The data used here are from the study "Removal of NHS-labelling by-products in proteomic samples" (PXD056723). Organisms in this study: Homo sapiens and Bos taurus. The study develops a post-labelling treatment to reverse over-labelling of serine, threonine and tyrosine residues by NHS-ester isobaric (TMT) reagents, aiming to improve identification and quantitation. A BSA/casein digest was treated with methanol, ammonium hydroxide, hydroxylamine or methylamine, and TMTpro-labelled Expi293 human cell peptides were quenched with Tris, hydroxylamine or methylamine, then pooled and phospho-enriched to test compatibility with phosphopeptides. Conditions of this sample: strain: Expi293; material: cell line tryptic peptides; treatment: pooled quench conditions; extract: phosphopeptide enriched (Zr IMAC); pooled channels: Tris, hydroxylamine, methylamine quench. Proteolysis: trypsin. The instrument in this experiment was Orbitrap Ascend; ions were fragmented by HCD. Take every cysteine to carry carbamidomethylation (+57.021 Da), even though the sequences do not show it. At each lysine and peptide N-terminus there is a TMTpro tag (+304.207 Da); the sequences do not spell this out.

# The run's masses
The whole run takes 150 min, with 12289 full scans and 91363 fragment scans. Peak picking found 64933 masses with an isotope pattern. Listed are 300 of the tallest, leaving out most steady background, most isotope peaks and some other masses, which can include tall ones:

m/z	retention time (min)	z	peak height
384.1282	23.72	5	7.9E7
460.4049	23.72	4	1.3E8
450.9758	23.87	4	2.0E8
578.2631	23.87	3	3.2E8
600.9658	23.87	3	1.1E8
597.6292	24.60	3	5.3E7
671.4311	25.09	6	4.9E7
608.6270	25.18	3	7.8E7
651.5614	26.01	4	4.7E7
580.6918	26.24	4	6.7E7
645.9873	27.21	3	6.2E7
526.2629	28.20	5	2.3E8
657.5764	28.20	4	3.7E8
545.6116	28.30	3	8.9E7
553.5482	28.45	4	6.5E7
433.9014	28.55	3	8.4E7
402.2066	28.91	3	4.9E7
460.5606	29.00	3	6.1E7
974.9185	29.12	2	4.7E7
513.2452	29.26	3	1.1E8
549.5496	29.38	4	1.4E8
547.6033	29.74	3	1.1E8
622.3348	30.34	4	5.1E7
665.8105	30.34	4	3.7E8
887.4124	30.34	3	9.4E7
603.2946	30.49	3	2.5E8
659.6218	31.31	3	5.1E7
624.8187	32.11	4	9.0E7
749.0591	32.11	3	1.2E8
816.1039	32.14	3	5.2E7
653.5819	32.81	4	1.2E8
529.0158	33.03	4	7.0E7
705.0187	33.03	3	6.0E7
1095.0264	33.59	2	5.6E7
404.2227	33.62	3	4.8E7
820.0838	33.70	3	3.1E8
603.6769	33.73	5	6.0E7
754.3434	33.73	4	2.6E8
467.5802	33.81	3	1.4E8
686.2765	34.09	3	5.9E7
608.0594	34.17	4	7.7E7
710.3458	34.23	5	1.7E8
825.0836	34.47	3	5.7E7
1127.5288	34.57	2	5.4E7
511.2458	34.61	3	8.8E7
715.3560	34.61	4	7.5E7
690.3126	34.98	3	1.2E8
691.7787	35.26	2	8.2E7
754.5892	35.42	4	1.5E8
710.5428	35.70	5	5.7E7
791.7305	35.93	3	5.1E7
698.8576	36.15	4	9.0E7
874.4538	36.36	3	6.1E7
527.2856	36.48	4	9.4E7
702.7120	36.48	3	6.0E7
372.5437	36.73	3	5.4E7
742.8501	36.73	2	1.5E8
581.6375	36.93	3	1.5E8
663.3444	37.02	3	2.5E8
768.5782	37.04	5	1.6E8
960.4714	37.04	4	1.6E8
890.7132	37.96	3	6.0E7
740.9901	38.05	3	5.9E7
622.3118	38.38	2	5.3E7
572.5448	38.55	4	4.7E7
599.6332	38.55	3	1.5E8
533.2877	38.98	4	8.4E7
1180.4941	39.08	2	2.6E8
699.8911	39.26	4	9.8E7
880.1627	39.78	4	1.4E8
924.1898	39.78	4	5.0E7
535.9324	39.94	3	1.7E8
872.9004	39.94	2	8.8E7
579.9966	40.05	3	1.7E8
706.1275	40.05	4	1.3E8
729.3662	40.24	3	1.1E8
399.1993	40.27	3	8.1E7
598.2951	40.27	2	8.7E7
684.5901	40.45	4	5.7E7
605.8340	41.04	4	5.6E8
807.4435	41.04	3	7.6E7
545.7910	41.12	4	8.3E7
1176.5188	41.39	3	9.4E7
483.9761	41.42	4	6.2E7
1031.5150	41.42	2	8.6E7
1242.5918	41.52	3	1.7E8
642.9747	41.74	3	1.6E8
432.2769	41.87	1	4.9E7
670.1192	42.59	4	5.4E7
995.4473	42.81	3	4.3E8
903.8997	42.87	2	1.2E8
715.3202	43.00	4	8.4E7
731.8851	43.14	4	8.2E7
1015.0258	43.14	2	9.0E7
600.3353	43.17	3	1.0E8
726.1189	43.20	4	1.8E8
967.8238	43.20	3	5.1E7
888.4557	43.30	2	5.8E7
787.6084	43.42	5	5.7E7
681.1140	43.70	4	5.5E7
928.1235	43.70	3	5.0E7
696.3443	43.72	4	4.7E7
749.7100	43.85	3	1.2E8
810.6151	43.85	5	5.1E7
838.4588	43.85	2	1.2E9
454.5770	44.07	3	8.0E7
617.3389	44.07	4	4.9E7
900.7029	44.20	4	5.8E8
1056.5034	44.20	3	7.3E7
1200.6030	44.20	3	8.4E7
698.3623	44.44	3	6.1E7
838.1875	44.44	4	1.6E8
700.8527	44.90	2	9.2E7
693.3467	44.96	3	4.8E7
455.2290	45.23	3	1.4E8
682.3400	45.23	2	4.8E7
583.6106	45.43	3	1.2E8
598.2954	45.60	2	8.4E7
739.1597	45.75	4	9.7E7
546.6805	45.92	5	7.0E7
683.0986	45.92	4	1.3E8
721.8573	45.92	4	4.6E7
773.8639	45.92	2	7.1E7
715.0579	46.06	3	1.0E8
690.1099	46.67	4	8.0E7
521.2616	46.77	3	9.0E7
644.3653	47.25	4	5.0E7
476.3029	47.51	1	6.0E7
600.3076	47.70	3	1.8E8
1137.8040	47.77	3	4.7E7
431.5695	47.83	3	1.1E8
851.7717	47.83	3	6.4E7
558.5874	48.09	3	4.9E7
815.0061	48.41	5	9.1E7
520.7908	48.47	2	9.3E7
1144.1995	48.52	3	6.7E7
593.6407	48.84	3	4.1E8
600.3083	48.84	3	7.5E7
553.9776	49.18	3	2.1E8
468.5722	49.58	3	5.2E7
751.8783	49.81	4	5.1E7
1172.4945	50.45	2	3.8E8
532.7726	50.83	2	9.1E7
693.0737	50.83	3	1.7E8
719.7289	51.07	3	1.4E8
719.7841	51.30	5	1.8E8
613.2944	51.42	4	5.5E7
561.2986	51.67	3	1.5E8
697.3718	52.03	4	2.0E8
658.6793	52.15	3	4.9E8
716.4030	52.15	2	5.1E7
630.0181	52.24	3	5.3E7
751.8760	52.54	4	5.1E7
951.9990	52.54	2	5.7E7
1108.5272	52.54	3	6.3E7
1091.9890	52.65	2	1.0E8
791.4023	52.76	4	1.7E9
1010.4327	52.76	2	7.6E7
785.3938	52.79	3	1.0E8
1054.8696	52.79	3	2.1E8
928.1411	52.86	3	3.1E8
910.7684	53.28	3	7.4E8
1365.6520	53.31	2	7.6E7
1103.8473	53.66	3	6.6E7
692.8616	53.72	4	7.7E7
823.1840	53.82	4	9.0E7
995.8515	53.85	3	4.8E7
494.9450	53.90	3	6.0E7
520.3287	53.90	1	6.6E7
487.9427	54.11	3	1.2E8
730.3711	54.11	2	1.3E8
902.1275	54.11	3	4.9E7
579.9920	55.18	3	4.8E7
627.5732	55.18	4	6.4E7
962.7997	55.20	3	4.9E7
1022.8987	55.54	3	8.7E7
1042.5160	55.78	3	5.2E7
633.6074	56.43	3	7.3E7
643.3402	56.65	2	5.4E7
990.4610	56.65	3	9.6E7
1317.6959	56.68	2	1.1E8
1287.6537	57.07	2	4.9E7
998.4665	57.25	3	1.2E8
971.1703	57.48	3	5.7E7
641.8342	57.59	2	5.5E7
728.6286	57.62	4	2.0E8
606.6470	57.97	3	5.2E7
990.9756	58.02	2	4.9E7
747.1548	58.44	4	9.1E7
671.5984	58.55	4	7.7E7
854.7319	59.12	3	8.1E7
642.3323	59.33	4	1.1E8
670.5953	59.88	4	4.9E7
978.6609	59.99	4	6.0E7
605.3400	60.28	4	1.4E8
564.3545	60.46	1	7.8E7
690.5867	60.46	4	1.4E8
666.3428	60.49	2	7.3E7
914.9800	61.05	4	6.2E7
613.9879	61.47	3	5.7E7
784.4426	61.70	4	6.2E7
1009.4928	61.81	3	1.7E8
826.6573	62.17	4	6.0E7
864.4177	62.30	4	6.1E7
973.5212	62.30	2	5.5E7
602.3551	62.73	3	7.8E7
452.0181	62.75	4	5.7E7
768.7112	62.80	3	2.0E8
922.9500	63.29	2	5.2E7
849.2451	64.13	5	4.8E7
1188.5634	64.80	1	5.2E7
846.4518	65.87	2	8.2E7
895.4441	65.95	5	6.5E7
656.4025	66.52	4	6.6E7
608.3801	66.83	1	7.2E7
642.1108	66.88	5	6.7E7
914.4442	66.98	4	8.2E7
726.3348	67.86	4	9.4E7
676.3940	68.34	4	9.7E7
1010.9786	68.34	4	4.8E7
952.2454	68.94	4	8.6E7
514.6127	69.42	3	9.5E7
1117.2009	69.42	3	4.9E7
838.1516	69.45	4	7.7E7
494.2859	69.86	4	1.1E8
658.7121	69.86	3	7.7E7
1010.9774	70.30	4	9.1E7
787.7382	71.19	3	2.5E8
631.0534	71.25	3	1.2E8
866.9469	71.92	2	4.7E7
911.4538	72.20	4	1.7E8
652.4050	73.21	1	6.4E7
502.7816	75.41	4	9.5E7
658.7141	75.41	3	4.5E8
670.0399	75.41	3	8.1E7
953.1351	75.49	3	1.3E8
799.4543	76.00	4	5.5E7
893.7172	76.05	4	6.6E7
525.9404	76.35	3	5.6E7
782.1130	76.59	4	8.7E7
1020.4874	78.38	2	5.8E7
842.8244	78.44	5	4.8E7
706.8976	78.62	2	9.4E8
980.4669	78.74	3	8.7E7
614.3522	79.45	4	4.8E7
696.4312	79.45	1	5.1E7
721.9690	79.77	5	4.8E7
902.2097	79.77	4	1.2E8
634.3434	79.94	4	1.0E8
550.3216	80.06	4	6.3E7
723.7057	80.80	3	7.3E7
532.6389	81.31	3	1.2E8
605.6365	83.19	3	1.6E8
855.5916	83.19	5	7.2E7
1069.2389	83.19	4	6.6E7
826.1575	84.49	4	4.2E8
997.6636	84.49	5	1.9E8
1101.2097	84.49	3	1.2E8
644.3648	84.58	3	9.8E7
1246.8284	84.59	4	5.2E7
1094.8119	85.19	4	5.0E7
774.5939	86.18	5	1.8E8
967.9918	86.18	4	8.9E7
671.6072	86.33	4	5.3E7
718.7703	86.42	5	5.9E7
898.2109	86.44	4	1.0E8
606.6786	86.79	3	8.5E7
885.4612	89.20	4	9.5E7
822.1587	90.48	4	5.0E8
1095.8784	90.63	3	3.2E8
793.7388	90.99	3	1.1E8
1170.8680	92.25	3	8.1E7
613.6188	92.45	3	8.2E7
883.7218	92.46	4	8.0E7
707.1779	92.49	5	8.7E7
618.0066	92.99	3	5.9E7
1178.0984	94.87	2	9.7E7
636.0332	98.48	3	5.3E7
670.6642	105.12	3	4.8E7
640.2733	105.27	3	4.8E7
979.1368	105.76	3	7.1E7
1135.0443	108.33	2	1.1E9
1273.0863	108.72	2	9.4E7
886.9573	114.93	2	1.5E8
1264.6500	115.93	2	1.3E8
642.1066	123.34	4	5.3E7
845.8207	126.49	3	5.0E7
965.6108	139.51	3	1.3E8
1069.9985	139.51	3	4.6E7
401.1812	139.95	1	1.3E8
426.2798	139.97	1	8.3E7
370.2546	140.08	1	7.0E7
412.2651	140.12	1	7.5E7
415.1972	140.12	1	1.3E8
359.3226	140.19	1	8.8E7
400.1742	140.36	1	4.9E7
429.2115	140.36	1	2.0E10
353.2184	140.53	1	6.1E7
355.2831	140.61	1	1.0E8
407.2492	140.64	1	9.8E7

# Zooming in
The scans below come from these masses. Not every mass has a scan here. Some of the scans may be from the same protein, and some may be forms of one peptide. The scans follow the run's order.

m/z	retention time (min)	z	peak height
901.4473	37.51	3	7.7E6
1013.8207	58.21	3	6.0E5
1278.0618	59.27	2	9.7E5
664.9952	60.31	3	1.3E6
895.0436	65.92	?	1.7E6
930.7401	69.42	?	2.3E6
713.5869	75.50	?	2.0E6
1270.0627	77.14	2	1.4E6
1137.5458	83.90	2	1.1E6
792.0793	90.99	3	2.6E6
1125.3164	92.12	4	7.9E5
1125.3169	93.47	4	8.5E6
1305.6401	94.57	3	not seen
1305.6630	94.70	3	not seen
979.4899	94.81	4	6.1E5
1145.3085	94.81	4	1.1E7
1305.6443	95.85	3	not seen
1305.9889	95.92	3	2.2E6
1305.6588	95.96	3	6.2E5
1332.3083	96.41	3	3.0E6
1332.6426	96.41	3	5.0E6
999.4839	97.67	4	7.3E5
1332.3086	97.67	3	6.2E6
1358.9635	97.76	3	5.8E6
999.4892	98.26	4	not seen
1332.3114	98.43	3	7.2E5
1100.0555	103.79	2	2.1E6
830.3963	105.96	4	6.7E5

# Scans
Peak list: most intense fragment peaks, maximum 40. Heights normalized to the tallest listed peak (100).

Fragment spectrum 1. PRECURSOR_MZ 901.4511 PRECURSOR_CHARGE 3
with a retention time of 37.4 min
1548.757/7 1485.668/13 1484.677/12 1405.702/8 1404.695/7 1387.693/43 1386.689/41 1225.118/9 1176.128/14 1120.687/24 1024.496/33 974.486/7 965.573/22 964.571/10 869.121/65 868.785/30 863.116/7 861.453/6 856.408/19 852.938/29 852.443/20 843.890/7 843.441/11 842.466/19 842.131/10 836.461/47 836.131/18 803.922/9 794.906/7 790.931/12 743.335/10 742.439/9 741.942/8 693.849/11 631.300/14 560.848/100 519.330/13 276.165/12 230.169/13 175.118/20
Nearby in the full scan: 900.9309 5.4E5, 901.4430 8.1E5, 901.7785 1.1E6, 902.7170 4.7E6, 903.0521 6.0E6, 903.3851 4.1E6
Possible peptides:
1. AKTQT[+79.9663]PPVS[+79.9663]PAPQPTEER [90%]
Protein: Src substrate cortactin (CTTN, Q14247)
Annotated peaks: 175.118 is y1, 519.330 is b4^2, 560.848 is b5-H3PO4^2, 631.300 is y5, 693.849 is y13-H3PO4^2, 790.931 is b9-H3PO4^2, 856.408 is y7, 868.785 is prec-H3PO4^3, 869.121 is prec-H3PO4^3 iso1, 1024.496 is y9, 1120.687 is b5-H3PO4, 1386.689 is y13-H3PO4, 1387.693 is y13-H3PO4 iso1, 1484.677 is y13, 1485.668 is y13 iso1

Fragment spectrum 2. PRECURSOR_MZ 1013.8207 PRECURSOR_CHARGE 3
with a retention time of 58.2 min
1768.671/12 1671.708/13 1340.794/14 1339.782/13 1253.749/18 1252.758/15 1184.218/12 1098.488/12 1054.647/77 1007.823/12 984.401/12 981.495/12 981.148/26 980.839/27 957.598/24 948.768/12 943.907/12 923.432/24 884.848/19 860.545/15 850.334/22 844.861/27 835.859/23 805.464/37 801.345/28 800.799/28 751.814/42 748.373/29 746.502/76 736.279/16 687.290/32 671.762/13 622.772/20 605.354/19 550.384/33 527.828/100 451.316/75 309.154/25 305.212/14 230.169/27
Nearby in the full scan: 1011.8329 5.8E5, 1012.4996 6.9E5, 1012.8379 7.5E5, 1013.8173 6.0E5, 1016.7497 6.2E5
Possible peptides:
1. SNSQSDS[+79.9663]HDEEVSPTPPNPVVK isolated at M+1 [75%]
2. S[+79.9663]NSQSDSHDEEVSPTPPNPVVK isolated at M+1 [15%]
3. SNSQS[+79.9663]DSHDEEVSPTPPNPVVK isolated at M+1 [5%]
The fragments leave the site open.
Protein: cAMP-dependent protein kinase type I-beta regulatory subunit (PRKAR1B, P31321)
Annotated peaks under the best match: 305.212 is cleaved tag, 309.154 is internal PPN, 451.316 is y1, 527.828 is y7^2, 550.384 is y2, 622.772 is b9-H3PO4^2, 671.762 is b9^2, 687.290 is b10-H3PO4^2, 736.279 is b10^2, 746.502 is y4, 751.814 is b11-H3PO4^2, 800.799 is b11^2, 801.345 is b12-H3PO4^2, 844.861 is b13-H3PO4^2, 850.334 is b12^2, 860.545 is y5, 884.848 is b13-H2O^2, 923.432 is b6, 943.907 is b15-H3PO4^2, 957.598 is y6, 1054.647 is y7, 1252.758 is y9, 1339.782 is y10, 1340.794 is y10 iso1, 1768.671 is b13-H2O

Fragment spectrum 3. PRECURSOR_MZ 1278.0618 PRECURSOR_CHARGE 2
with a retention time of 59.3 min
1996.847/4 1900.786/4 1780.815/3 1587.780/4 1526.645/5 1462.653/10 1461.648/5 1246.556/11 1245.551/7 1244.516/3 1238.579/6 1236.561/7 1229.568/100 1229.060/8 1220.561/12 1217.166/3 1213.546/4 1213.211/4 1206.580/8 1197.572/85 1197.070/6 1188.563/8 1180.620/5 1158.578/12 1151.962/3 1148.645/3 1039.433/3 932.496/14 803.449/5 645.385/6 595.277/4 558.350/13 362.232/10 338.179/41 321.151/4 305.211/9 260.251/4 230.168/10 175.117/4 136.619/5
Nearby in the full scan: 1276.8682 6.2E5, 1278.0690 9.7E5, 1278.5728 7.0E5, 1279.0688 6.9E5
Possible peptides:
1. GPVSGTEPEPVYS[+79.9663]M[+15.9949]EAADYR [80%]
2. GPVSGTEPEPVY[+79.9663]SM[+15.9949]EAADYR [10%]
The fragments leave the site open.
Protein: Src substrate cortactin (CTTN, Q14247)
Annotated peaks under the best match: 175.117 is y1, 305.211 is cleaved tag, 321.151 is y2-NH3, 338.179 is y2, 362.232 is b1, 558.350 is b3, 595.277 is y5, 645.385 is b4, 803.449 is b6, 932.496 is b7, 1158.578 is b9, 1229.060 is prec-H3PO4^2

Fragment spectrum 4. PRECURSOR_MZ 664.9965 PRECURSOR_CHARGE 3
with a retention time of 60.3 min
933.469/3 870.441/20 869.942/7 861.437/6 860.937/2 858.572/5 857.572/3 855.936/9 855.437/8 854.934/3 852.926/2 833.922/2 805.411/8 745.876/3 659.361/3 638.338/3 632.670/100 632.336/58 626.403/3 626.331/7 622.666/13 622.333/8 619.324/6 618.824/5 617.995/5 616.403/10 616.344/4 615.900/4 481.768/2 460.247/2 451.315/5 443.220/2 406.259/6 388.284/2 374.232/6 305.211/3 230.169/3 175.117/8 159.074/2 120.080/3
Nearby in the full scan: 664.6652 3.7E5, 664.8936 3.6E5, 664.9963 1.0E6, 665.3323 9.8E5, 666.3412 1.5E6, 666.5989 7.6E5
Possible peptides:
1. TPSS[+79.9663]FRQPFTPTSR [55%]
2. TPS[+79.9663]SFRQPFTPTSR [30%]
The fragments leave the site open.
Protein: Nuclear pore complex protein Nup107 (NUP107, P57740)
Annotated peaks under the best match: 120.080 is immonium F, 175.117 is y1, 305.211 is cleaved tag, 406.259 is b1, 443.220 is y4-NH3, 460.247 is y4, 481.768 is b6-H3PO4^2, 618.824 is y10^2, 619.324 is y10^2 iso1, 632.336 is prec-H3PO4^3, 632.670 is prec-H3PO4^3 iso1, 659.361 is b4-H3PO4, 805.411 is y7, 860.937 is b13-H3PO4^2, 933.469 is y8

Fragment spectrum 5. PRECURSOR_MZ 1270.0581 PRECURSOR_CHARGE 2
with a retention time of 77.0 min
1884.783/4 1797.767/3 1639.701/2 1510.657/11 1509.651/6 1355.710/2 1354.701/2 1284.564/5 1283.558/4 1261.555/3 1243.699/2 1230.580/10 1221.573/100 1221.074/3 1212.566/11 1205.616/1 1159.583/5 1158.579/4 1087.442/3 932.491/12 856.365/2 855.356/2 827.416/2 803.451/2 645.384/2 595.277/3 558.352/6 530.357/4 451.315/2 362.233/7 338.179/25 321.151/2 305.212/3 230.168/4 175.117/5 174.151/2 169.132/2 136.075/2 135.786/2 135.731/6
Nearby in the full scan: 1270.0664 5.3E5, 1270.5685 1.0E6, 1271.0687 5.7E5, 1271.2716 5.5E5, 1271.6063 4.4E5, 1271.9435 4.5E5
Possible peptides:
1. GPVSGTEPEPVYS[+79.9663]MEAADYR [99%]
Protein: Src substrate cortactin (CTTN, Q14247)
Annotated peaks: 136.075 is immonium Y, 175.117 is y1, 305.212 is cleaved tag, 321.151 is y2-NH3, 338.179 is y2, 362.233 is b1, 530.357 is a3, 558.352 is b3, 595.277 is y5, 645.384 is b4, 803.451 is b6, 855.356 is y7, 932.491 is b7, 1087.442 is y9-H3PO4, 1158.579 is b9, 1159.583 is b9 iso1, 1221.074 is prec-H3PO4^2, 1261.555 is prec-NH3^2, 1283.558 is y11-H3PO4, 1284.564 is y11-H3PO4 iso1, 1354.701 is b11, 1355.710 is b11 iso1, 1509.651 is y13-H3PO4, 1510.657 is y13-H3PO4 iso1

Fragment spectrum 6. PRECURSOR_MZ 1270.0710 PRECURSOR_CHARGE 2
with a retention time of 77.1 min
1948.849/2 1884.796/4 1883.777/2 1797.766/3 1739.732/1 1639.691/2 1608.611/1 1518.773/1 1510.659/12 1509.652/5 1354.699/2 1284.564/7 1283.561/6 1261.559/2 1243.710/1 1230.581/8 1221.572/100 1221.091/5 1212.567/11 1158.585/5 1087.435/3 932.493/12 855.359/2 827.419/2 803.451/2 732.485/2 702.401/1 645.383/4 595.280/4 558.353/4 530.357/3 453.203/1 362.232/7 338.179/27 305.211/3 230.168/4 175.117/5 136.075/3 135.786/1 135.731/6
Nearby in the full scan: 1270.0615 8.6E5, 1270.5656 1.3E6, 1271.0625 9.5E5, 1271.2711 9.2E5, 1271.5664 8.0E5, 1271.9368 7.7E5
The same precursor as scan 5 and at about the same time. Shared peaks include that scan's b6, b7, b9, b11, y1, y2, y5 and y7.
Possible peptides:
1. GPVSGTEPEPVYS[+79.9663]MEAADYR [99%]
Protein: Src substrate cortactin (CTTN, Q14247)
Annotated peaks: 136.075 is immonium Y, 175.117 is y1, 305.211 is cleaved tag, 338.179 is y2, 362.232 is b1, 453.203 is y3, 530.357 is a3, 558.353 is b3, 595.280 is y5, 645.383 is b4, 702.401 is b5, 803.451 is b6, 855.359 is y7, 932.493 is b7, 1087.435 is y9-H3PO4, 1158.585 is b9, 1261.559 is prec-NH3^2, 1283.561 is y11-H3PO4, 1284.564 is y11-H3PO4 iso1, 1354.699 is b11, 1509.652 is y13-H3PO4, 1739.732 is y15-H3PO4

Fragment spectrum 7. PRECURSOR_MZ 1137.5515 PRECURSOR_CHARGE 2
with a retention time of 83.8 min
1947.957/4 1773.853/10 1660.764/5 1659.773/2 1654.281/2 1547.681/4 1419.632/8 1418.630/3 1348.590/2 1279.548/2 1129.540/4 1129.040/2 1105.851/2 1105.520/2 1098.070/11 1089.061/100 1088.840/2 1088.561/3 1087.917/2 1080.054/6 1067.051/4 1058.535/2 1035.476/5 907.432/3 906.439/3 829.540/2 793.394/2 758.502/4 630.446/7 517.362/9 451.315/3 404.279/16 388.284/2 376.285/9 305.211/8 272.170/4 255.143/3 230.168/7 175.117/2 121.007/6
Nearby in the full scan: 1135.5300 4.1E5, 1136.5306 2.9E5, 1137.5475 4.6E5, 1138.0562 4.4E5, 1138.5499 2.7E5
Possible peptides:
1. VLLQAS[+79.9663]QDENFGNTTPR [99%]
Protein: Nuclear pore complex protein Nup107 (NUP107, P57740)
Annotated peaks: 175.117 is y1, 255.143 is y2-NH3, 272.170 is y2, 305.211 is cleaved tag, 376.285 is a1, 404.279 is b1, 517.362 is b2, 630.446 is b3, 758.502 is b4, 829.540 is b5, 906.439 is y8, 1035.476 is y9, 1088.561 is prec-H3PO4^2, 1129.040 is prec-NH3^2, 1129.540 is prec-NH3^2 iso1, 1659.773 is y15-H3PO4

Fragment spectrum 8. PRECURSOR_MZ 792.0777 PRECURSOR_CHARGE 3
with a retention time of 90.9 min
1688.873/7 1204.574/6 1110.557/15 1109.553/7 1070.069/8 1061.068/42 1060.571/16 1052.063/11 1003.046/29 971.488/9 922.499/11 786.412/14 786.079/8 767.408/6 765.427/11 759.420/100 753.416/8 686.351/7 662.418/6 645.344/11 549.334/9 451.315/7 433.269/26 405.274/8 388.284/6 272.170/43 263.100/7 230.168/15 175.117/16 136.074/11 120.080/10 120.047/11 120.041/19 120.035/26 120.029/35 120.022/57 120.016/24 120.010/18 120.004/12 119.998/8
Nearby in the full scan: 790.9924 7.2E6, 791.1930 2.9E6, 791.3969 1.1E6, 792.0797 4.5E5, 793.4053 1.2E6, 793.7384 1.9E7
Possible peptides:
1. QPDISCILGTGGKS[+79.9663]PR [80%]
2. QPDIS[+79.9663]CILGTGGKSPR [5%]
The fragments leave the site open.
Protein: Nuclear pore complex protein Nup107 (NUP107, P57740)
Annotated peaks under the best match: 175.117 is y1, 272.170 is y2, 405.274 is a1, 433.269 is b1, 645.344 is b3, 759.420 is prec-H3PO4^3, 786.079 is prec-H2O^3, 786.412 is prec-NH3^3, 922.499 is y15-H3PO4^2, 971.488 is y15^2, 1003.046 is b14-H3PO4^2

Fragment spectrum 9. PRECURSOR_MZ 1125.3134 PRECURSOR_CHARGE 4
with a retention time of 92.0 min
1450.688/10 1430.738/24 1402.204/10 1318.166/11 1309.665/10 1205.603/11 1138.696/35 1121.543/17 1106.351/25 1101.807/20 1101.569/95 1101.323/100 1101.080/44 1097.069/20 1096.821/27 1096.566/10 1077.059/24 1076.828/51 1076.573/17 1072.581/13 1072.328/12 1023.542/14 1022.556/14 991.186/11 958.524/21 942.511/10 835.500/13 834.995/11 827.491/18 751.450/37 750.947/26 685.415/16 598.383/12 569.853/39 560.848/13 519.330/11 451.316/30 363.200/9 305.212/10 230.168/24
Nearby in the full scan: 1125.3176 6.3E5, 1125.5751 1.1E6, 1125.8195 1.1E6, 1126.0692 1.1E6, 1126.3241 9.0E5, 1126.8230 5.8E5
Possible peptides:
1. AKTQTPPVS[+79.9663]PAPQPTEERLPSS[+79.9663]PVYEDAASFK [70%]
2. AKTQTPPVS[+79.9663]PAPQPTEERLPS[+79.9663]SPVYEDAASFK [15%]
3. AKTQTPPVS[+79.9663]PAPQPT[+79.9663]EERLPSSPVYEDAASFK [5%]
The fragments leave the site open.
Protein: Src substrate cortactin (CTTN, Q14247)
Annotated peaks under the best match: 305.212 is cleaved tag, 451.316 is y1, 519.330 is b4^2, 560.848 is b5-H2O^2, 569.853 is b5^2, 598.383 is y2, 685.415 is y3, 750.947 is b9-H3PO4^2, 751.450 is b9-H3PO4^2 iso1, 827.491 is y5, 834.995 is b11-H3PO4^2, 835.500 is b11-H3PO4^2 iso1, 942.511 is y6, 1138.696 is b5, 1430.738 is y10, 1450.688 is y23^2

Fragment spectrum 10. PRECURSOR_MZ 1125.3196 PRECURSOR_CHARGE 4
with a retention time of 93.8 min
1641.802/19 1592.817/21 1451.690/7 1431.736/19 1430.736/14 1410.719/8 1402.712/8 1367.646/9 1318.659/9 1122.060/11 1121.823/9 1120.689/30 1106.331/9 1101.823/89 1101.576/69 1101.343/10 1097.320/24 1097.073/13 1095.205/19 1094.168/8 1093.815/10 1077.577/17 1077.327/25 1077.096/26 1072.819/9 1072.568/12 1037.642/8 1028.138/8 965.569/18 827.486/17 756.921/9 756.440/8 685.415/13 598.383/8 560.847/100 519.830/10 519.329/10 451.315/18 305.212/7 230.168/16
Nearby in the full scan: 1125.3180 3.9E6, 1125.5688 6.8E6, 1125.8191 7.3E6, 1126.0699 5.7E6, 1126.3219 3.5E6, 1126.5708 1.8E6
Possible peptides:
1. AKTQT[+79.9663]PPVS[+79.9663]PAPQPTEERLPSSPVYEDAASFK [55%]
2. AKTQT[+79.9663]PPVSPAPQPTEERLPSS[+79.9663]PVYEDAASFK [25%]
The fragments leave the site open.
Protein: Src substrate cortactin (CTTN, Q14247), if the peptide is right
Annotated peaks under the best match: 305.212 is cleaved tag, 451.315 is y1, 519.329 is b4^2, 519.830 is b4^2 iso1, 560.847 is b5-H3PO4^2, 598.383 is y2, 685.415 is y3, 827.486 is y5, 1037.642 is b4, 1120.689 is b5-H3PO4, 1410.719 is y23^2, 1430.736 is y10, 1431.736 is y10 iso1

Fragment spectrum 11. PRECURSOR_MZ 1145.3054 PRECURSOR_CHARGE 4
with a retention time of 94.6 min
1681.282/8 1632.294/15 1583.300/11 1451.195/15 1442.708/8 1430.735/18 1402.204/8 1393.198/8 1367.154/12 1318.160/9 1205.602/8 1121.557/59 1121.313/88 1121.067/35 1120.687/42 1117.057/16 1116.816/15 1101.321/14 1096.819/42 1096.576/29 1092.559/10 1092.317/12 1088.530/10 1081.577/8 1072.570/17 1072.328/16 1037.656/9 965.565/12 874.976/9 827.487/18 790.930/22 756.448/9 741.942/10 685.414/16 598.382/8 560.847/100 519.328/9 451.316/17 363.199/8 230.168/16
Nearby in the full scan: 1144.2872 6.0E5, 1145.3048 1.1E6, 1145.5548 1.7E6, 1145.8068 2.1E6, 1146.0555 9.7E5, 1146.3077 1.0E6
Possible peptides:
1. AKTQT[+79.9663]PPVS[+79.9663]PAPQPTEERLPSS[+79.9663]PVYEDAASFK [70%]
2. AKTQT[+79.9663]PPVS[+79.9663]PAPQPTEERLPS[+79.9663]SPVYEDAASFK [15%]
3. AKTQT[+79.9663]PPVS[+79.9663]PAPQPT[+79.9663]EERLPSSPVYEDAASFK [5%]
The fragments leave the site open.
Protein: Src substrate cortactin (CTTN, Q14247)
Annotated peaks under the best match: 451.316 is y1, 519.328 is b4^2, 560.847 is b5-H3PO4^2, 598.382 is y2, 685.414 is y3, 756.448 is y4, 790.930 is b9-H3PO4^2, 827.487 is y5, 874.976 is b11-H3PO4^2, 1037.656 is b4, 1088.530 is y26^3, 1120.687 is b5-H3PO4, 1430.735 is y10, 1583.300 is y26-H3PO4^2

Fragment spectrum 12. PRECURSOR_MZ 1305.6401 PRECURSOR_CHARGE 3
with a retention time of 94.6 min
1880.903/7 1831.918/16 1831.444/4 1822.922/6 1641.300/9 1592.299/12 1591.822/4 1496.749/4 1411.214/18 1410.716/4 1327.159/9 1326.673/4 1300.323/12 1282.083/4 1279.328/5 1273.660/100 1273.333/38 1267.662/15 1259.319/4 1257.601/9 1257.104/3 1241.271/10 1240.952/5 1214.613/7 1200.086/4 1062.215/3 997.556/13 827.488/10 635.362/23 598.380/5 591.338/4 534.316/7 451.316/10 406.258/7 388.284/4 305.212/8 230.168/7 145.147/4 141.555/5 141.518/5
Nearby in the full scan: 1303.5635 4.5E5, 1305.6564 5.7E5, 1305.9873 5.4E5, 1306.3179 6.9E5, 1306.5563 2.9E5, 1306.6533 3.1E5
Possible peptides:
1. TQTPPVS[+79.9663]PAPQPTEERLPSSPVYEDAASFK [90%]
Protein: Src substrate cortactin (CTTN, Q14247)
Annotated peaks: 305.212 is cleaved tag, 406.258 is b1, 451.316 is y1, 534.316 is b2, 598.380 is y2, 635.362 is b3, 827.488 is y5, 997.556 is b7-H3PO4, 1326.673 is y21^2, 1410.716 is y23^2, 1591.822 is y27-H3PO4^2

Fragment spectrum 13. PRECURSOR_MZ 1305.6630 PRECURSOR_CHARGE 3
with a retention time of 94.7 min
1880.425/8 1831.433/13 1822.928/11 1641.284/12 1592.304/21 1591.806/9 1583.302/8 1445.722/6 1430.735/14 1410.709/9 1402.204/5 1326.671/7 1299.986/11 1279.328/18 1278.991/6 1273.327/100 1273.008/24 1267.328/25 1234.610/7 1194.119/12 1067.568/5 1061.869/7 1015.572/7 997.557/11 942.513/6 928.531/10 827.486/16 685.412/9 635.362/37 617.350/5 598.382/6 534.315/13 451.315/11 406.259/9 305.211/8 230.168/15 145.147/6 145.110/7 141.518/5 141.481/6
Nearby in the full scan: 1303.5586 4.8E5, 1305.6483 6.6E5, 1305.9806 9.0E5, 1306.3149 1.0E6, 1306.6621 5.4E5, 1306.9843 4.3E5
Possible peptides:
1. TQTPPVS[+79.9663]PAPQPTEERLPSSPVYEDAASFK [45%]
2. TQTPPVSPAPQPTEERLPSS[+79.9663]PVYEDAASFK [40%]
The fragments leave the site open.
Protein: Src substrate cortactin (CTTN, Q14247)
Annotated peaks under the best match: 305.211 is cleaved tag, 406.259 is b1, 451.315 is y1, 534.315 is b2, 598.382 is y2, 617.350 is b3-H2O, 635.362 is b3, 685.412 is y3, 827.486 is y5, 928.531 is b6, 942.513 is y6, 997.557 is b7-H3PO4, 1194.119 is b20-H3PO4^2, 1234.610 is y8, 1326.671 is y21^2, 1402.204 is y23-NH3^2, 1410.709 is y23^2, 1430.735 is y10, 1591.806 is y27-H3PO4^2, 1592.304 is y27-H3PO4^2 iso1

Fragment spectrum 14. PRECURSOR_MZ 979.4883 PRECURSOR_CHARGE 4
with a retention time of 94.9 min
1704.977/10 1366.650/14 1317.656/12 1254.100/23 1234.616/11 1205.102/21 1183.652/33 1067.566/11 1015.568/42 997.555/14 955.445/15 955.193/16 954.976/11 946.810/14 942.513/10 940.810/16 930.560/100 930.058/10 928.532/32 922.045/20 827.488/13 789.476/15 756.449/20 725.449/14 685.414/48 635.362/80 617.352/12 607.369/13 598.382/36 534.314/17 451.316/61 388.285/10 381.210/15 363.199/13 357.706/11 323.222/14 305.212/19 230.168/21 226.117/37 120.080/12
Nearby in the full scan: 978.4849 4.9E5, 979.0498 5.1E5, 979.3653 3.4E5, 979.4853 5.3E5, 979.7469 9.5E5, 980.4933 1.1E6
Same neutral mass as scan 12, in a different charge state and at about the same time. A modification may sit on another residue here, which would move the fragments between the two sites. Recurring here: scan 12's b2, b3, y1, y2 and y5.
Possible peptides:
1. TQTPPVSPAPQPTEERLPSS[+79.9663]PVYEDAASFK [75%]
2. TQTPPVSPAPQPTEERLPS[+79.9663]SPVYEDAASFK [15%]
The fragments leave the site open.
Protein: Src substrate cortactin (CTTN, Q14247)
Annotated peaks under the best match: 120.080 is immonium F, 226.117 is internal PQ, 305.212 is cleaved tag, 381.210 is internal PPVS, 451.316 is y1, 534.314 is b2, 598.382 is y2, 607.369 is a3, 617.352 is b3-H2O, 635.362 is b3, 685.414 is y3, 756.449 is y4, 827.488 is y5, 928.532 is b6, 942.513 is y6, 997.555 is b7-H2O, 1015.568 is b7, 1067.566 is b17^2, 1183.652 is b9, 1205.102 is y19-H3PO4^2, 1234.616 is y8, 1254.100 is y19^2, 1317.656 is y21-H3PO4^2, 1366.650 is y21^2

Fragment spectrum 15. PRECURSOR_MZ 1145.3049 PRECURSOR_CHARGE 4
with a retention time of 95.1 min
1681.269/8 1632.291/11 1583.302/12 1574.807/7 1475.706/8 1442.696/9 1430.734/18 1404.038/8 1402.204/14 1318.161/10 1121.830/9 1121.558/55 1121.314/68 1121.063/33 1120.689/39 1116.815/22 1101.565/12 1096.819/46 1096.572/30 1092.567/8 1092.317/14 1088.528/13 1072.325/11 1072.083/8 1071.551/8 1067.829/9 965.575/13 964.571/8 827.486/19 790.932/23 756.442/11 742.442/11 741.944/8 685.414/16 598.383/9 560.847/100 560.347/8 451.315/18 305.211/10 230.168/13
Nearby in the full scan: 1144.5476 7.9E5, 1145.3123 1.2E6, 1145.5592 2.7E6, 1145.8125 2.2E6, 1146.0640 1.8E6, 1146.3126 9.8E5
Compared with scan 12, the neutral mass is about 663.29 Da heavier. The peaks in common include scan 12's y1, y2 and y5.
Possible peptides:
1. AKTQT[+79.9663]PPVS[+79.9663]PAPQPTEERLPSS[+79.9663]PVYEDAASFK [55%]
2. AKT[+79.9663]QTPPVS[+79.9663]PAPQPTEERLPSS[+79.9663]PVYEDAASFK [15%]
3. AKTQT[+79.9663]PPVS[+79.9663]PAPQPTEERLPS[+79.9663]SPVYEDAASFK [10%]
The fragments leave the site open.
Protein: Src substrate cortactin (CTTN, Q14247), if the peptide is right
Annotated peaks under the best match: 305.211 is cleaved tag, 451.315 is y1, 560.847 is b5-H3PO4^2, 598.383 is y2, 685.414 is y3, 756.442 is y4, 790.932 is b9-H3PO4^2, 827.486 is y5, 1071.551 is y7, 1120.689 is b5-H3PO4, 1430.734 is y10

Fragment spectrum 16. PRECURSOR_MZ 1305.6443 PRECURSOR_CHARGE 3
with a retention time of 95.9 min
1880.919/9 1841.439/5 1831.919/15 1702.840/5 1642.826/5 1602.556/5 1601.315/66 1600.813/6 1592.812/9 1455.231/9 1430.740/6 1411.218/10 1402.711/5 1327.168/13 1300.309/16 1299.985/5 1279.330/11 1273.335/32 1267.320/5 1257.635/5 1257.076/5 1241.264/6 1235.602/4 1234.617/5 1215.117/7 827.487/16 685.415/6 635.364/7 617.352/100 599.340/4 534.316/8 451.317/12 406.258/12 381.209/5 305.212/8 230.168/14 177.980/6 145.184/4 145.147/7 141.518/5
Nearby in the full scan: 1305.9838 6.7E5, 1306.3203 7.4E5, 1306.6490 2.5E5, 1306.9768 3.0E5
The same precursor as scan 12. Shared peaks include that scan's b1, b2, b3, y1 and y5.
Possible peptides:
1. TQTPPVS[+79.9663]PAPQPTEERLPSSPVYEDAASFK [60%]
2. TQT[+79.9663]PPVSPAPQPTEERLPSSPVYEDAASFK [15%]
3. TQTPPVSPAPQPTEERLPSS[+79.9663]PVYEDAASFK [10%]
The fragments leave the site open.
Protein: Src substrate cortactin (CTTN, Q14247)
Annotated peaks under the best match: 305.212 is cleaved tag, 406.258 is b1, 451.317 is y1, 534.316 is b2, 617.352 is b3-H2O, 635.364 is b3, 685.415 is y3, 827.487 is y5, 1234.617 is y8, 1299.985 is prec-NH3^3, 1300.309 is prec-NH3^3 iso1, 1430.740 is y10

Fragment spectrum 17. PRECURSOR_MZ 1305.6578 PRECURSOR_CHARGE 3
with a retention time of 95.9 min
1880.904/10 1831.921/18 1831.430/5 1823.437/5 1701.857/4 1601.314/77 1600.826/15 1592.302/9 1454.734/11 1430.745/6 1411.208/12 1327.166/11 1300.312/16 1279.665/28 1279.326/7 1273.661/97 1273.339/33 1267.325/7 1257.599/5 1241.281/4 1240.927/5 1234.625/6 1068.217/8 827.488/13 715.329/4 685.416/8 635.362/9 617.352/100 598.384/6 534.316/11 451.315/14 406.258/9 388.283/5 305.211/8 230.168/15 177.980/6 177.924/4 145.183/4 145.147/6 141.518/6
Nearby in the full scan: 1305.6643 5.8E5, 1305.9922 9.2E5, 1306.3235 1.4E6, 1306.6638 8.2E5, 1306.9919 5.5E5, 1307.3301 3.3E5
The same precursor as scan 12. A modification may sit on another residue here, which would move the fragments between the two sites. Shared peaks include that scan's b1, b2, y1, y2 and y5.
Possible peptides:
1. TQT[+79.9663]PPVSPAPQPTEERLPSSPVYEDAASFK [65%]
2. TQTPPVS[+79.9663]PAPQPTEERLPSSPVYEDAASFK [25%]
The fragments leave the site open.
Protein: Src substrate cortactin (CTTN, Q14247)
Annotated peaks under the best match: 305.211 is cleaved tag, 406.258 is b1, 451.315 is y1, 534.316 is b2, 598.384 is y2, 617.352 is b3-H3PO4, 685.416 is y3, 715.329 is b3, 827.488 is y5, 1234.625 is y8, 1430.745 is y10, 1592.302 is y27-NH3^2, 1600.826 is y27^2, 1701.857 is y13

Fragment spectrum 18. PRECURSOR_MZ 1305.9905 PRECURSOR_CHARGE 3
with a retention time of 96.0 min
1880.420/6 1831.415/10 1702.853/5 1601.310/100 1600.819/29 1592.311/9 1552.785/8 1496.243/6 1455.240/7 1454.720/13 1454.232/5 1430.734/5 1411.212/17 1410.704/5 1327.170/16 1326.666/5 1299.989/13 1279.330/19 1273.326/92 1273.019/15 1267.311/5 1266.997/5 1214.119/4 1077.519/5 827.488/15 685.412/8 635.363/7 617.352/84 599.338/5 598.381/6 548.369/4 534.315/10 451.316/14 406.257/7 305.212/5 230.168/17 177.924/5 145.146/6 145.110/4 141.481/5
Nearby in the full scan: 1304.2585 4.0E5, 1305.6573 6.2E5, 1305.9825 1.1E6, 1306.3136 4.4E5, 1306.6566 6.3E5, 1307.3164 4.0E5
Possible peptides:
1. TQT[+79.9663]PPVSPAPQPTEERLPSSPVYEDAASFK isolated at M+1 [65%]
2. TQTPPVS[+79.9663]PAPQPTEERLPSSPVYEDAASFK isolated at M+1 [20%]
The fragments leave the site open.
Protein: Src substrate cortactin (CTTN, Q14247)
Annotated peaks under the best match: 305.212 is cleaved tag, 406.257 is b1, 451.316 is y1, 534.315 is b2, 598.381 is y2, 617.352 is b3-H3PO4, 685.412 is y3, 827.488 is y5, 1077.519 is b7-H2O, 1214.119 is y19^2, 1299.989 is prec-NH3^3, 1326.666 is y21^2, 1327.170 is y21^2 iso1, 1410.704 is y23^2, 1411.212 is y23^2 iso1, 1430.734 is y10, 1454.232 is y24^2, 1592.311 is y27-NH3^2, 1600.819 is y27^2, 1601.310 is y27^2 iso1

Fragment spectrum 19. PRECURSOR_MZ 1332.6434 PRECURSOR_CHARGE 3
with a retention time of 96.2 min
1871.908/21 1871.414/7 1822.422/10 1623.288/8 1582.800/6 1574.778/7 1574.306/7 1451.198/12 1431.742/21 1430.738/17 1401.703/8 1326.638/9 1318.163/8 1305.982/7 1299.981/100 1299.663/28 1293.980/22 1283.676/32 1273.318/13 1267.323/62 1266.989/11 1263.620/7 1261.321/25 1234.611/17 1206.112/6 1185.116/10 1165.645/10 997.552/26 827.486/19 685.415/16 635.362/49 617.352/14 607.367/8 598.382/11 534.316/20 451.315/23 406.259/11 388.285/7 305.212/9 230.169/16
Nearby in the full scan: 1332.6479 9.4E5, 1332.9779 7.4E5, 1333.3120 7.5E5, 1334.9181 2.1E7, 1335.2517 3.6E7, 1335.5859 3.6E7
Possible peptides:
1. TQTPPVS[+79.9663]PAPQPTEERLPSS[+79.9663]PVYEDAASFK isolated at M+1 [75%]
2. TQTPPVS[+79.9663]PAPQPTEERLPS[+79.9663]SPVYEDAASFK isolated at M+1 [10%]
The fragments leave the site open.
Protein: Src substrate cortactin (CTTN, Q14247)
Annotated peaks under the best match: 305.212 is cleaved tag, 406.259 is b1, 451.315 is y1, 534.316 is b2, 598.382 is y2, 607.367 is a3, 617.352 is b3-H2O, 635.362 is b3, 685.415 is y3, 827.486 is y5, 997.552 is b7-H3PO4, 1165.645 is b9-H3PO4, 1234.611 is y8, 1263.620 is b9, 1326.638 is prec-NH3^3, 1401.703 is y23-H3PO4^2, 1430.738 is y10, 1431.742 is y10 iso1

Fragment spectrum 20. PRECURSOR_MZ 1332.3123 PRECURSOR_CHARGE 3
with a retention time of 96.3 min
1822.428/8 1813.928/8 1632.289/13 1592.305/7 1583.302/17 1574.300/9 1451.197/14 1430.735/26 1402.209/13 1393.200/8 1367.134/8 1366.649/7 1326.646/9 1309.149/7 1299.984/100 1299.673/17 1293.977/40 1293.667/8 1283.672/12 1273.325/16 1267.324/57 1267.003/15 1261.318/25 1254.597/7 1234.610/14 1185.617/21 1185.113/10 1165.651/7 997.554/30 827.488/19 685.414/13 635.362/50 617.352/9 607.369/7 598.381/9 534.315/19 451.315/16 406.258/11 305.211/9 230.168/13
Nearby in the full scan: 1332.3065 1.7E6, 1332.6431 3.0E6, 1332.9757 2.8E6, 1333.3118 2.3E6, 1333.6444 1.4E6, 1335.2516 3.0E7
Relative to scan 12, the neutral mass is about 80.02 Da heavier. Recurring here: scan 12's b1, b2, b3, y1, y2 and y5.
Possible peptides:
1. TQTPPVS[+79.9663]PAPQPTEERLPSS[+79.9663]PVYEDAASFK [75%]
2. TQTPPVS[+79.9663]PAPQPTEERLPS[+79.9663]SPVYEDAASFK [10%]
The fragments leave the site open.
Protein: Src substrate cortactin (CTTN, Q14247)
Annotated peaks under the best match: 305.211 is cleaved tag, 406.258 is b1, 451.315 is y1, 534.315 is b2, 598.381 is y2, 607.369 is a3, 617.352 is b3-H2O, 635.362 is b3, 685.414 is y3, 827.488 is y5, 997.554 is b7-H3PO4, 1165.651 is b9-H3PO4, 1234.610 is y8, 1366.649 is y21^2, 1430.735 is y10

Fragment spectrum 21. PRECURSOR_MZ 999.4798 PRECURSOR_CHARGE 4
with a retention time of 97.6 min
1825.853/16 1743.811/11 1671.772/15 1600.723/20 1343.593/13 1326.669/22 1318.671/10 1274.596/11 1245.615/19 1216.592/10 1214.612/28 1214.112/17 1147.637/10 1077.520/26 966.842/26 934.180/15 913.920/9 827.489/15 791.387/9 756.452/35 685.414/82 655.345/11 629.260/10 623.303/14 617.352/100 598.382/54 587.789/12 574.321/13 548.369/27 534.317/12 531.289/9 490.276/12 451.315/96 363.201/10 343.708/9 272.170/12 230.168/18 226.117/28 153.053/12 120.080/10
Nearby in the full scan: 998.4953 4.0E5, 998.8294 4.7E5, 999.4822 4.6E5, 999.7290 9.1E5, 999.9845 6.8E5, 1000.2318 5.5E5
Relative to scan 12, the neutral mass is about 79.99 Da heavier. Recurring here: scan 12's b2, y1, y2, y5 and y21^2.
Possible peptides:
1. TQT[+79.9663]PPVS[+79.9663]PAPQPTEERLPSSPVYEDAASFK [90%]
Protein: Src substrate cortactin (CTTN, Q14247)
Annotated peaks: 120.080 is immonium F, 226.117 is internal PQ, 451.315 is y1, 534.317 is b2, 598.382 is y2, 617.352 is b3-H3PO4, 685.414 is y3, 756.452 is y4, 827.489 is y5, 1077.520 is b7-H3PO4, 1214.112 is y19^2, 1214.612 is y19^2 iso1, 1245.615 is b9-H3PO4, 1326.669 is y21^2, 1343.593 is b9

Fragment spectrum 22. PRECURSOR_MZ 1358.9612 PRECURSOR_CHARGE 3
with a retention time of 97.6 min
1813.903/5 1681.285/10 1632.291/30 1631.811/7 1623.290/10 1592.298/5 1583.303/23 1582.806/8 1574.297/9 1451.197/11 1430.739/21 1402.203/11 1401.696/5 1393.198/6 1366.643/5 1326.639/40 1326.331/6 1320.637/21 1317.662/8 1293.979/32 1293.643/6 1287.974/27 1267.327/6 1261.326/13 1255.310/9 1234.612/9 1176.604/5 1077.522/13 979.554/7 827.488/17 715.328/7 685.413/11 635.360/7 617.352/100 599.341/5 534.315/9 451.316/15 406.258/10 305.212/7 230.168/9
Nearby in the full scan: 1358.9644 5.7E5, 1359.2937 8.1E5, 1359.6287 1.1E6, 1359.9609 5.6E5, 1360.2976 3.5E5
Relative to scan 21, the neutral mass is about 79.97 Da heavier. Recurring here: scan 21's b2, y1, y3 and y5. Moved by the same mass, divided by the ion's charge: that scan's y21^2 to 1366.643.
Possible peptides:
1. TQT[+79.9663]PPVS[+79.9663]PAPQPTEERLPSS[+79.9663]PVYEDAASFK [75%]
2. TQT[+79.9663]PPVS[+79.9663]PAPQPTEERLPS[+79.9663]SPVYEDAASFK [10%]
The fragments leave the site open.
Protein: Src substrate cortactin (CTTN, Q14247)
Annotated peaks under the best match: 305.212 is cleaved tag, 406.258 is b1, 451.316 is y1, 534.315 is b2, 617.352 is b3-H3PO4, 685.413 is y3, 715.328 is b3, 827.488 is y5, 1077.522 is b7-H3PO4, 1234.612 is y8, 1317.662 is y21-H3PO4^2, 1366.643 is y21^2, 1401.696 is y23-H3PO4^2, 1402.203 is y23-H3PO4^2 iso1, 1430.739 is y10

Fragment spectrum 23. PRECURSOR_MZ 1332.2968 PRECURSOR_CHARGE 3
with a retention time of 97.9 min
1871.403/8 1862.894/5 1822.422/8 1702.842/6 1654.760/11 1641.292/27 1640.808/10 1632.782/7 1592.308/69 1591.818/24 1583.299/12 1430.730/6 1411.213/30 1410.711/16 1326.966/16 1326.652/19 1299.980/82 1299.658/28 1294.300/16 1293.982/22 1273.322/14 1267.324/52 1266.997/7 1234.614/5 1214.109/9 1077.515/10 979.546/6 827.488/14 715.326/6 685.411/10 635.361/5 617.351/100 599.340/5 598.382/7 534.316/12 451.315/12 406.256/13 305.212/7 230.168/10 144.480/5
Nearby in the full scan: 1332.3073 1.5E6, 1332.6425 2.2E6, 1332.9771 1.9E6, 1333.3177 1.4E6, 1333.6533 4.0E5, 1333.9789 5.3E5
The same neutral mass as scan 21, at another charge and at about the same time. Recurring here: scan 21's b2, y1, y2, y3, y5, y19^2 and y21^2.
Possible peptides:
1. TQT[+79.9663]PPVS[+79.9663]PAPQPTEERLPSSPVYEDAASFK [90%]
Protein: Src substrate cortactin (CTTN, Q14247)
Annotated peaks: 305.212 is cleaved tag, 406.256 is b1, 451.315 is y1, 534.316 is b2, 598.382 is y2, 617.351 is b3-H3PO4, 685.411 is y3, 715.326 is b3, 827.488 is y5, 1077.515 is b7-H3PO4, 1214.109 is y19^2, 1234.614 is y8, 1299.658 is prec-H3PO4^3, 1326.652 is y21^2, 1410.711 is y23^2, 1411.213 is y23^2 iso1, 1430.730 is y10, 1591.818 is y27-H3PO4^2, 1592.308 is y27-H3PO4^2 iso1, 1640.808 is y27^2

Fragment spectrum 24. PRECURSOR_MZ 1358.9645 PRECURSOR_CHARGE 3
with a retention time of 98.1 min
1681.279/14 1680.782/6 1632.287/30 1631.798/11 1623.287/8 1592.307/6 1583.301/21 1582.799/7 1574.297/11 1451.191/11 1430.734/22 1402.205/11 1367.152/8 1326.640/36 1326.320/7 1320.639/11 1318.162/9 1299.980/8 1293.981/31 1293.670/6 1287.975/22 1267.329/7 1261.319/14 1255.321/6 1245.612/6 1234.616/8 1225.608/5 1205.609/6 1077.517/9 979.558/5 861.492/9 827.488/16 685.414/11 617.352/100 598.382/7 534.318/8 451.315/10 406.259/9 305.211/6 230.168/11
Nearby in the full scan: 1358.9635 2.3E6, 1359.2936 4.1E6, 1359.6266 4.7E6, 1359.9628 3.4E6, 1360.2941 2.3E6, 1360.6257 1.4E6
Relative to scan 21, the neutral mass is about 79.98 Da heavier. Recurring here: that scan's b2, y1, y2, y3 and y5.
Possible peptides:
1. TQT[+79.9663]PPVS[+79.9663]PAPQPTEERLPSS[+79.9663]PVYEDAASFK [75%]
2. TQT[+79.9663]PPVS[+79.9663]PAPQPTEERLPS[+79.9663]SPVYEDAASFK [10%]
The fragments leave the site open.
Protein: Src substrate cortactin (CTTN, Q14247)
Annotated peaks under the best match: 305.211 is cleaved tag, 406.259 is b1, 451.315 is y1, 534.318 is b2, 598.382 is y2, 617.352 is b3-H3PO4, 685.414 is y3, 827.488 is y5, 1077.517 is b7-H3PO4, 1234.616 is y8, 1245.612 is b9-H3PO4, 1326.320 is prec-H3PO4^3, 1430.734 is y10, 1631.798 is y27-H3PO4^2, 1632.287 is y27-H3PO4^2 iso1, 1680.782 is y27^2, 1681.279 is y27^2 iso1

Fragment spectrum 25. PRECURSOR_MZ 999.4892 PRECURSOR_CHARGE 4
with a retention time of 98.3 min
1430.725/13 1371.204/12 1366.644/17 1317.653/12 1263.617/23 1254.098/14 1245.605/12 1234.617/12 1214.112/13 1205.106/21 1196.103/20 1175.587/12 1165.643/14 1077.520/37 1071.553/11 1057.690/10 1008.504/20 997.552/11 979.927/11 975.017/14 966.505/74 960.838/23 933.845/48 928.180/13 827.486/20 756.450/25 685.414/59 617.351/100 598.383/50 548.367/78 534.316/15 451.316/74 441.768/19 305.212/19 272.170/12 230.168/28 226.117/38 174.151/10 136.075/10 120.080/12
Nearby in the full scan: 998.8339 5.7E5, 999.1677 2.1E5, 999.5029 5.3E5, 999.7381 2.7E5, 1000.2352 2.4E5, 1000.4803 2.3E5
Same precursor as scan 21. A modification may sit on another residue here, which would move the fragments between the two sites. The peaks in common include scan 21's b2, y1, y2, y3, y4 and y5.
Possible peptides:
1. TQT[+79.9663]PPVSPAPQPTEERLPSS[+79.9663]PVYEDAASFK [65%]
2. TQT[+79.9663]PPVSPAPQPTEERLPS[+79.9663]SPVYEDAASFK [15%]
3. TQT[+79.9663]PPVSPAPQPT[+79.9663]EERLPSSPVYEDAASFK [5%]
The fragments leave the site open.
Protein: Src substrate cortactin (CTTN, Q14247)
Annotated peaks under the best match: 120.080 is immonium F, 136.075 is immonium Y, 226.117 is internal PQ, 305.212 is cleaved tag, 451.316 is y1, 534.316 is b2, 598.383 is y2, 617.351 is b3-H3PO4, 685.414 is y3, 756.450 is y4, 827.486 is y5, 997.552 is b7-H3PO4, 1008.504 is b6, 1071.553 is y7, 1077.520 is b7-H2O, 1165.643 is b9-H3PO4, 1205.106 is y19-H3PO4^2, 1234.617 is y8, 1245.605 is b9-H2O, 1254.098 is y19^2, 1263.617 is b9, 1317.653 is y21-H3PO4^2, 1366.644 is y21^2, 1430.725 is y10

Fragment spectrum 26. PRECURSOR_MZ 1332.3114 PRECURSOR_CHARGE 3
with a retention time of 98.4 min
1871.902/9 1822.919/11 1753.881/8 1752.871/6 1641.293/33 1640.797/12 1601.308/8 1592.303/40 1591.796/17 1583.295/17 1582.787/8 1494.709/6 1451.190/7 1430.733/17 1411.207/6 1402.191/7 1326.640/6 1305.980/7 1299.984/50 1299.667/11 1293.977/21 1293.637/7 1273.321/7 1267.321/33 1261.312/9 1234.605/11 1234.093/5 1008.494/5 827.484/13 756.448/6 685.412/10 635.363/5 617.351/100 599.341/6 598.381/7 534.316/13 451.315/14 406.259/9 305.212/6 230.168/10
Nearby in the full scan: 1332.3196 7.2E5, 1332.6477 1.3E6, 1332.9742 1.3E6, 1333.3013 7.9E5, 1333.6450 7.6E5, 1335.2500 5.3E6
Possible peptides:
1. TQT[+79.9663]PPVS[+79.9663]PAPQPTEERLPSSPVYEDAASFK [35%]
2. TQT[+79.9663]PPVSPAPQPTEERLPSS[+79.9663]PVYEDAASFK [35%]
3. TQTPPVS[+79.9663]PAPQPTEERLPSS[+79.9663]PVYEDAASFK [10%]
The fragments leave the site open.
Protein: Src substrate cortactin (CTTN, Q14247), if the peptide is right
Annotated peaks under the best match: 305.212 is cleaved tag, 406.259 is b1, 451.315 is y1, 534.316 is b2, 598.381 is y2, 617.351 is b3-H3PO4, 685.412 is y3, 756.448 is y4, 827.484 is y5, 1008.494 is b6, 1234.093 is b20-H3PO4^2, 1234.605 is y8, 1326.640 is prec-NH3^3, 1402.191 is y23-NH3^2, 1430.733 is y10, 1591.796 is y27-H3PO4^2, 1592.303 is y27-H3PO4^2 iso1, 1640.797 is y27^2, 1641.293 is y27^2 iso1

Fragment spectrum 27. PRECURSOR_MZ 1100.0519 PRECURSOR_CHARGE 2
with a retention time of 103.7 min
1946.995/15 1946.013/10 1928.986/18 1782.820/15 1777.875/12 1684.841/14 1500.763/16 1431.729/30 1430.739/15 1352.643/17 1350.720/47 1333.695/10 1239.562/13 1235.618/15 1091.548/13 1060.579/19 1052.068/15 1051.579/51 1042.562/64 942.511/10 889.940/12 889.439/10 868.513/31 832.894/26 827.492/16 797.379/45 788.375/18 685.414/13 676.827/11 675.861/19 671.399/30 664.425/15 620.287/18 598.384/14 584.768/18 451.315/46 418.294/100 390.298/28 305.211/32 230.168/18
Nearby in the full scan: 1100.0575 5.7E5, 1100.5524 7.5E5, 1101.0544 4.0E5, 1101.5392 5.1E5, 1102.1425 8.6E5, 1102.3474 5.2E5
Against scan 12, the neutral mass is about 1715.81 Da lighter. Shared peaks include that scan's y1, y2 and y5.
Possible peptides:
1. LPSS[+79.9663]PVYEDAASFK [85%]
2. LPS[+79.9663]SPVYEDAASFK [10%]
The fragments leave the site open.
Protein: Src substrate cortactin (CTTN, Q14247)
Annotated peaks under the best match: 305.211 is cleaved tag, 390.298 is a1, 418.294 is b1, 451.315 is y1, 598.384 is y2, 671.399 is b4-H3PO4, 685.414 is y3, 827.492 is y5, 942.511 is y6, 1091.548 is prec-NH3^2, 1333.695 is y9, 1430.739 is y10

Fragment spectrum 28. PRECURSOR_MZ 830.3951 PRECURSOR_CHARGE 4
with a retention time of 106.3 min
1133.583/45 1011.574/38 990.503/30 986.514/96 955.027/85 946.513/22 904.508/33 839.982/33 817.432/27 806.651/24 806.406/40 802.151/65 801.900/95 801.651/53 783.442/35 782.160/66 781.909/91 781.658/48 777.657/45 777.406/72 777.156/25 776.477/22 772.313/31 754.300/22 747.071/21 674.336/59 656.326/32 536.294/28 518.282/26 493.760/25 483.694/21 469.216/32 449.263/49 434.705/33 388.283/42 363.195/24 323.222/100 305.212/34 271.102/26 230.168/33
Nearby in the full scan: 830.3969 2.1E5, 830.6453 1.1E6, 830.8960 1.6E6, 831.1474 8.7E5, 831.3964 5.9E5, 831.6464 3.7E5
Possible peptides: no peptide assigned

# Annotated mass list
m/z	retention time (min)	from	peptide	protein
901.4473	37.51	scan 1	AKTQT[+79.9663]PPVS[+79.9663]PAPQPTEER	CTTN
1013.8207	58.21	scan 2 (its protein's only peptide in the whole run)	SNSQSDS[+79.9663]HDEEVSPTPPNPVVK isolated at M+1 (site uncertain)	PRKAR1B (rests on one peptide)
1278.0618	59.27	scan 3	GPVSGTEPEPVYS[+79.9663]M[+15.9949]EAADYR (site uncertain)	CTTN
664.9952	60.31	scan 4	TPSS[+79.9663]FRQPFTPTSR (site uncertain)	NUP107
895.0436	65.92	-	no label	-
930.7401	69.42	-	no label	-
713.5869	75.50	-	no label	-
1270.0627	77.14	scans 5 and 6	GPVSGTEPEPVYS[+79.9663]MEAADYR	CTTN
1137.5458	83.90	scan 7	VLLQAS[+79.9663]QDENFGNTTPR	NUP107
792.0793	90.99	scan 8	QPDISCILGTGGKS[+79.9663]PR (site uncertain)	NUP107
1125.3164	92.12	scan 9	AKTQTPPVS[+79.9663]PAPQPTEERLPSS[+79.9663]PVYEDAASFK (site uncertain)	CTTN
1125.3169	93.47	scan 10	AKTQT[+79.9663]PPVS[+79.9663]PAPQPTEERLPSSPVYEDAASFK (uncertain)	CTTN, if the peptide is right
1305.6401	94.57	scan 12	TQTPPVS[+79.9663]PAPQPTEERLPSSPVYEDAASFK	CTTN
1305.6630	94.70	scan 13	TQTPPVS[+79.9663]PAPQPTEERLPSSPVYEDAASFK (site uncertain)	CTTN
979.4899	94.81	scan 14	TQTPPVSPAPQPTEERLPSS[+79.9663]PVYEDAASFK (site uncertain)	CTTN
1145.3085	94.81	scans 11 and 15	AKTQT[+79.9663]PPVS[+79.9663]PAPQPTEERLPSS[+79.9663]PVYEDAASFK (site uncertain)	CTTN
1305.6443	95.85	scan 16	TQTPPVS[+79.9663]PAPQPTEERLPSSPVYEDAASFK (site uncertain)	CTTN
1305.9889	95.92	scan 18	TQT[+79.9663]PPVSPAPQPTEERLPSSPVYEDAASFK isolated at M+1 (site uncertain)	CTTN
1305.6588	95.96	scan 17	TQT[+79.9663]PPVSPAPQPTEERLPSSPVYEDAASFK (site uncertain)	CTTN
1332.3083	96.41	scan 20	TQTPPVS[+79.9663]PAPQPTEERLPSS[+79.9663]PVYEDAASFK (site uncertain)	CTTN
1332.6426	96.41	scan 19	TQTPPVS[+79.9663]PAPQPTEERLPSS[+79.9663]PVYEDAASFK isolated at M+1 (site uncertain)	CTTN
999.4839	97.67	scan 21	TQT[+79.9663]PPVS[+79.9663]PAPQPTEERLPSSPVYEDAASFK	CTTN
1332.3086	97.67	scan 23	TQT[+79.9663]PPVS[+79.9663]PAPQPTEERLPSSPVYEDAASFK	CTTN
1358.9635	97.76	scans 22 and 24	TQT[+79.9663]PPVS[+79.9663]PAPQPTEERLPSS[+79.9663]PVYEDAASFK (site uncertain)	CTTN
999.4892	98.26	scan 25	TQT[+79.9663]PPVSPAPQPTEERLPSS[+79.9663]PVYEDAASFK (site uncertain)	CTTN
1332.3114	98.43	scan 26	TQT[+79.9663]PPVS[+79.9663]PAPQPTEERLPSSPVYEDAASFK (only a guess)	CTTN, if the peptide is right
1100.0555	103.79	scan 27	LPSS[+79.9663]PVYEDAASFK (site uncertain)	CTTN
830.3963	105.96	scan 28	no label	-

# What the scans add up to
- Scans 1, 3, 5, 6, 9, 11, 12, 13, 14, 16, 17, 18, 19, 20, 21, 22, 23, 24, 25 and 27: 5 peptides of Src substrate cortactin (CTTN, Q14247). These scans cover residues 397-428 and 435-454 of its 550 residues. Scans 10, 15 and 26 may belong here too.
- Scans 4, 7 and 8: 3 peptides of Nuclear pore complex protein Nup107 (NUP107, P57740). These scans cover residues 32-48, 55-68 and 73-88 of its 925 residues.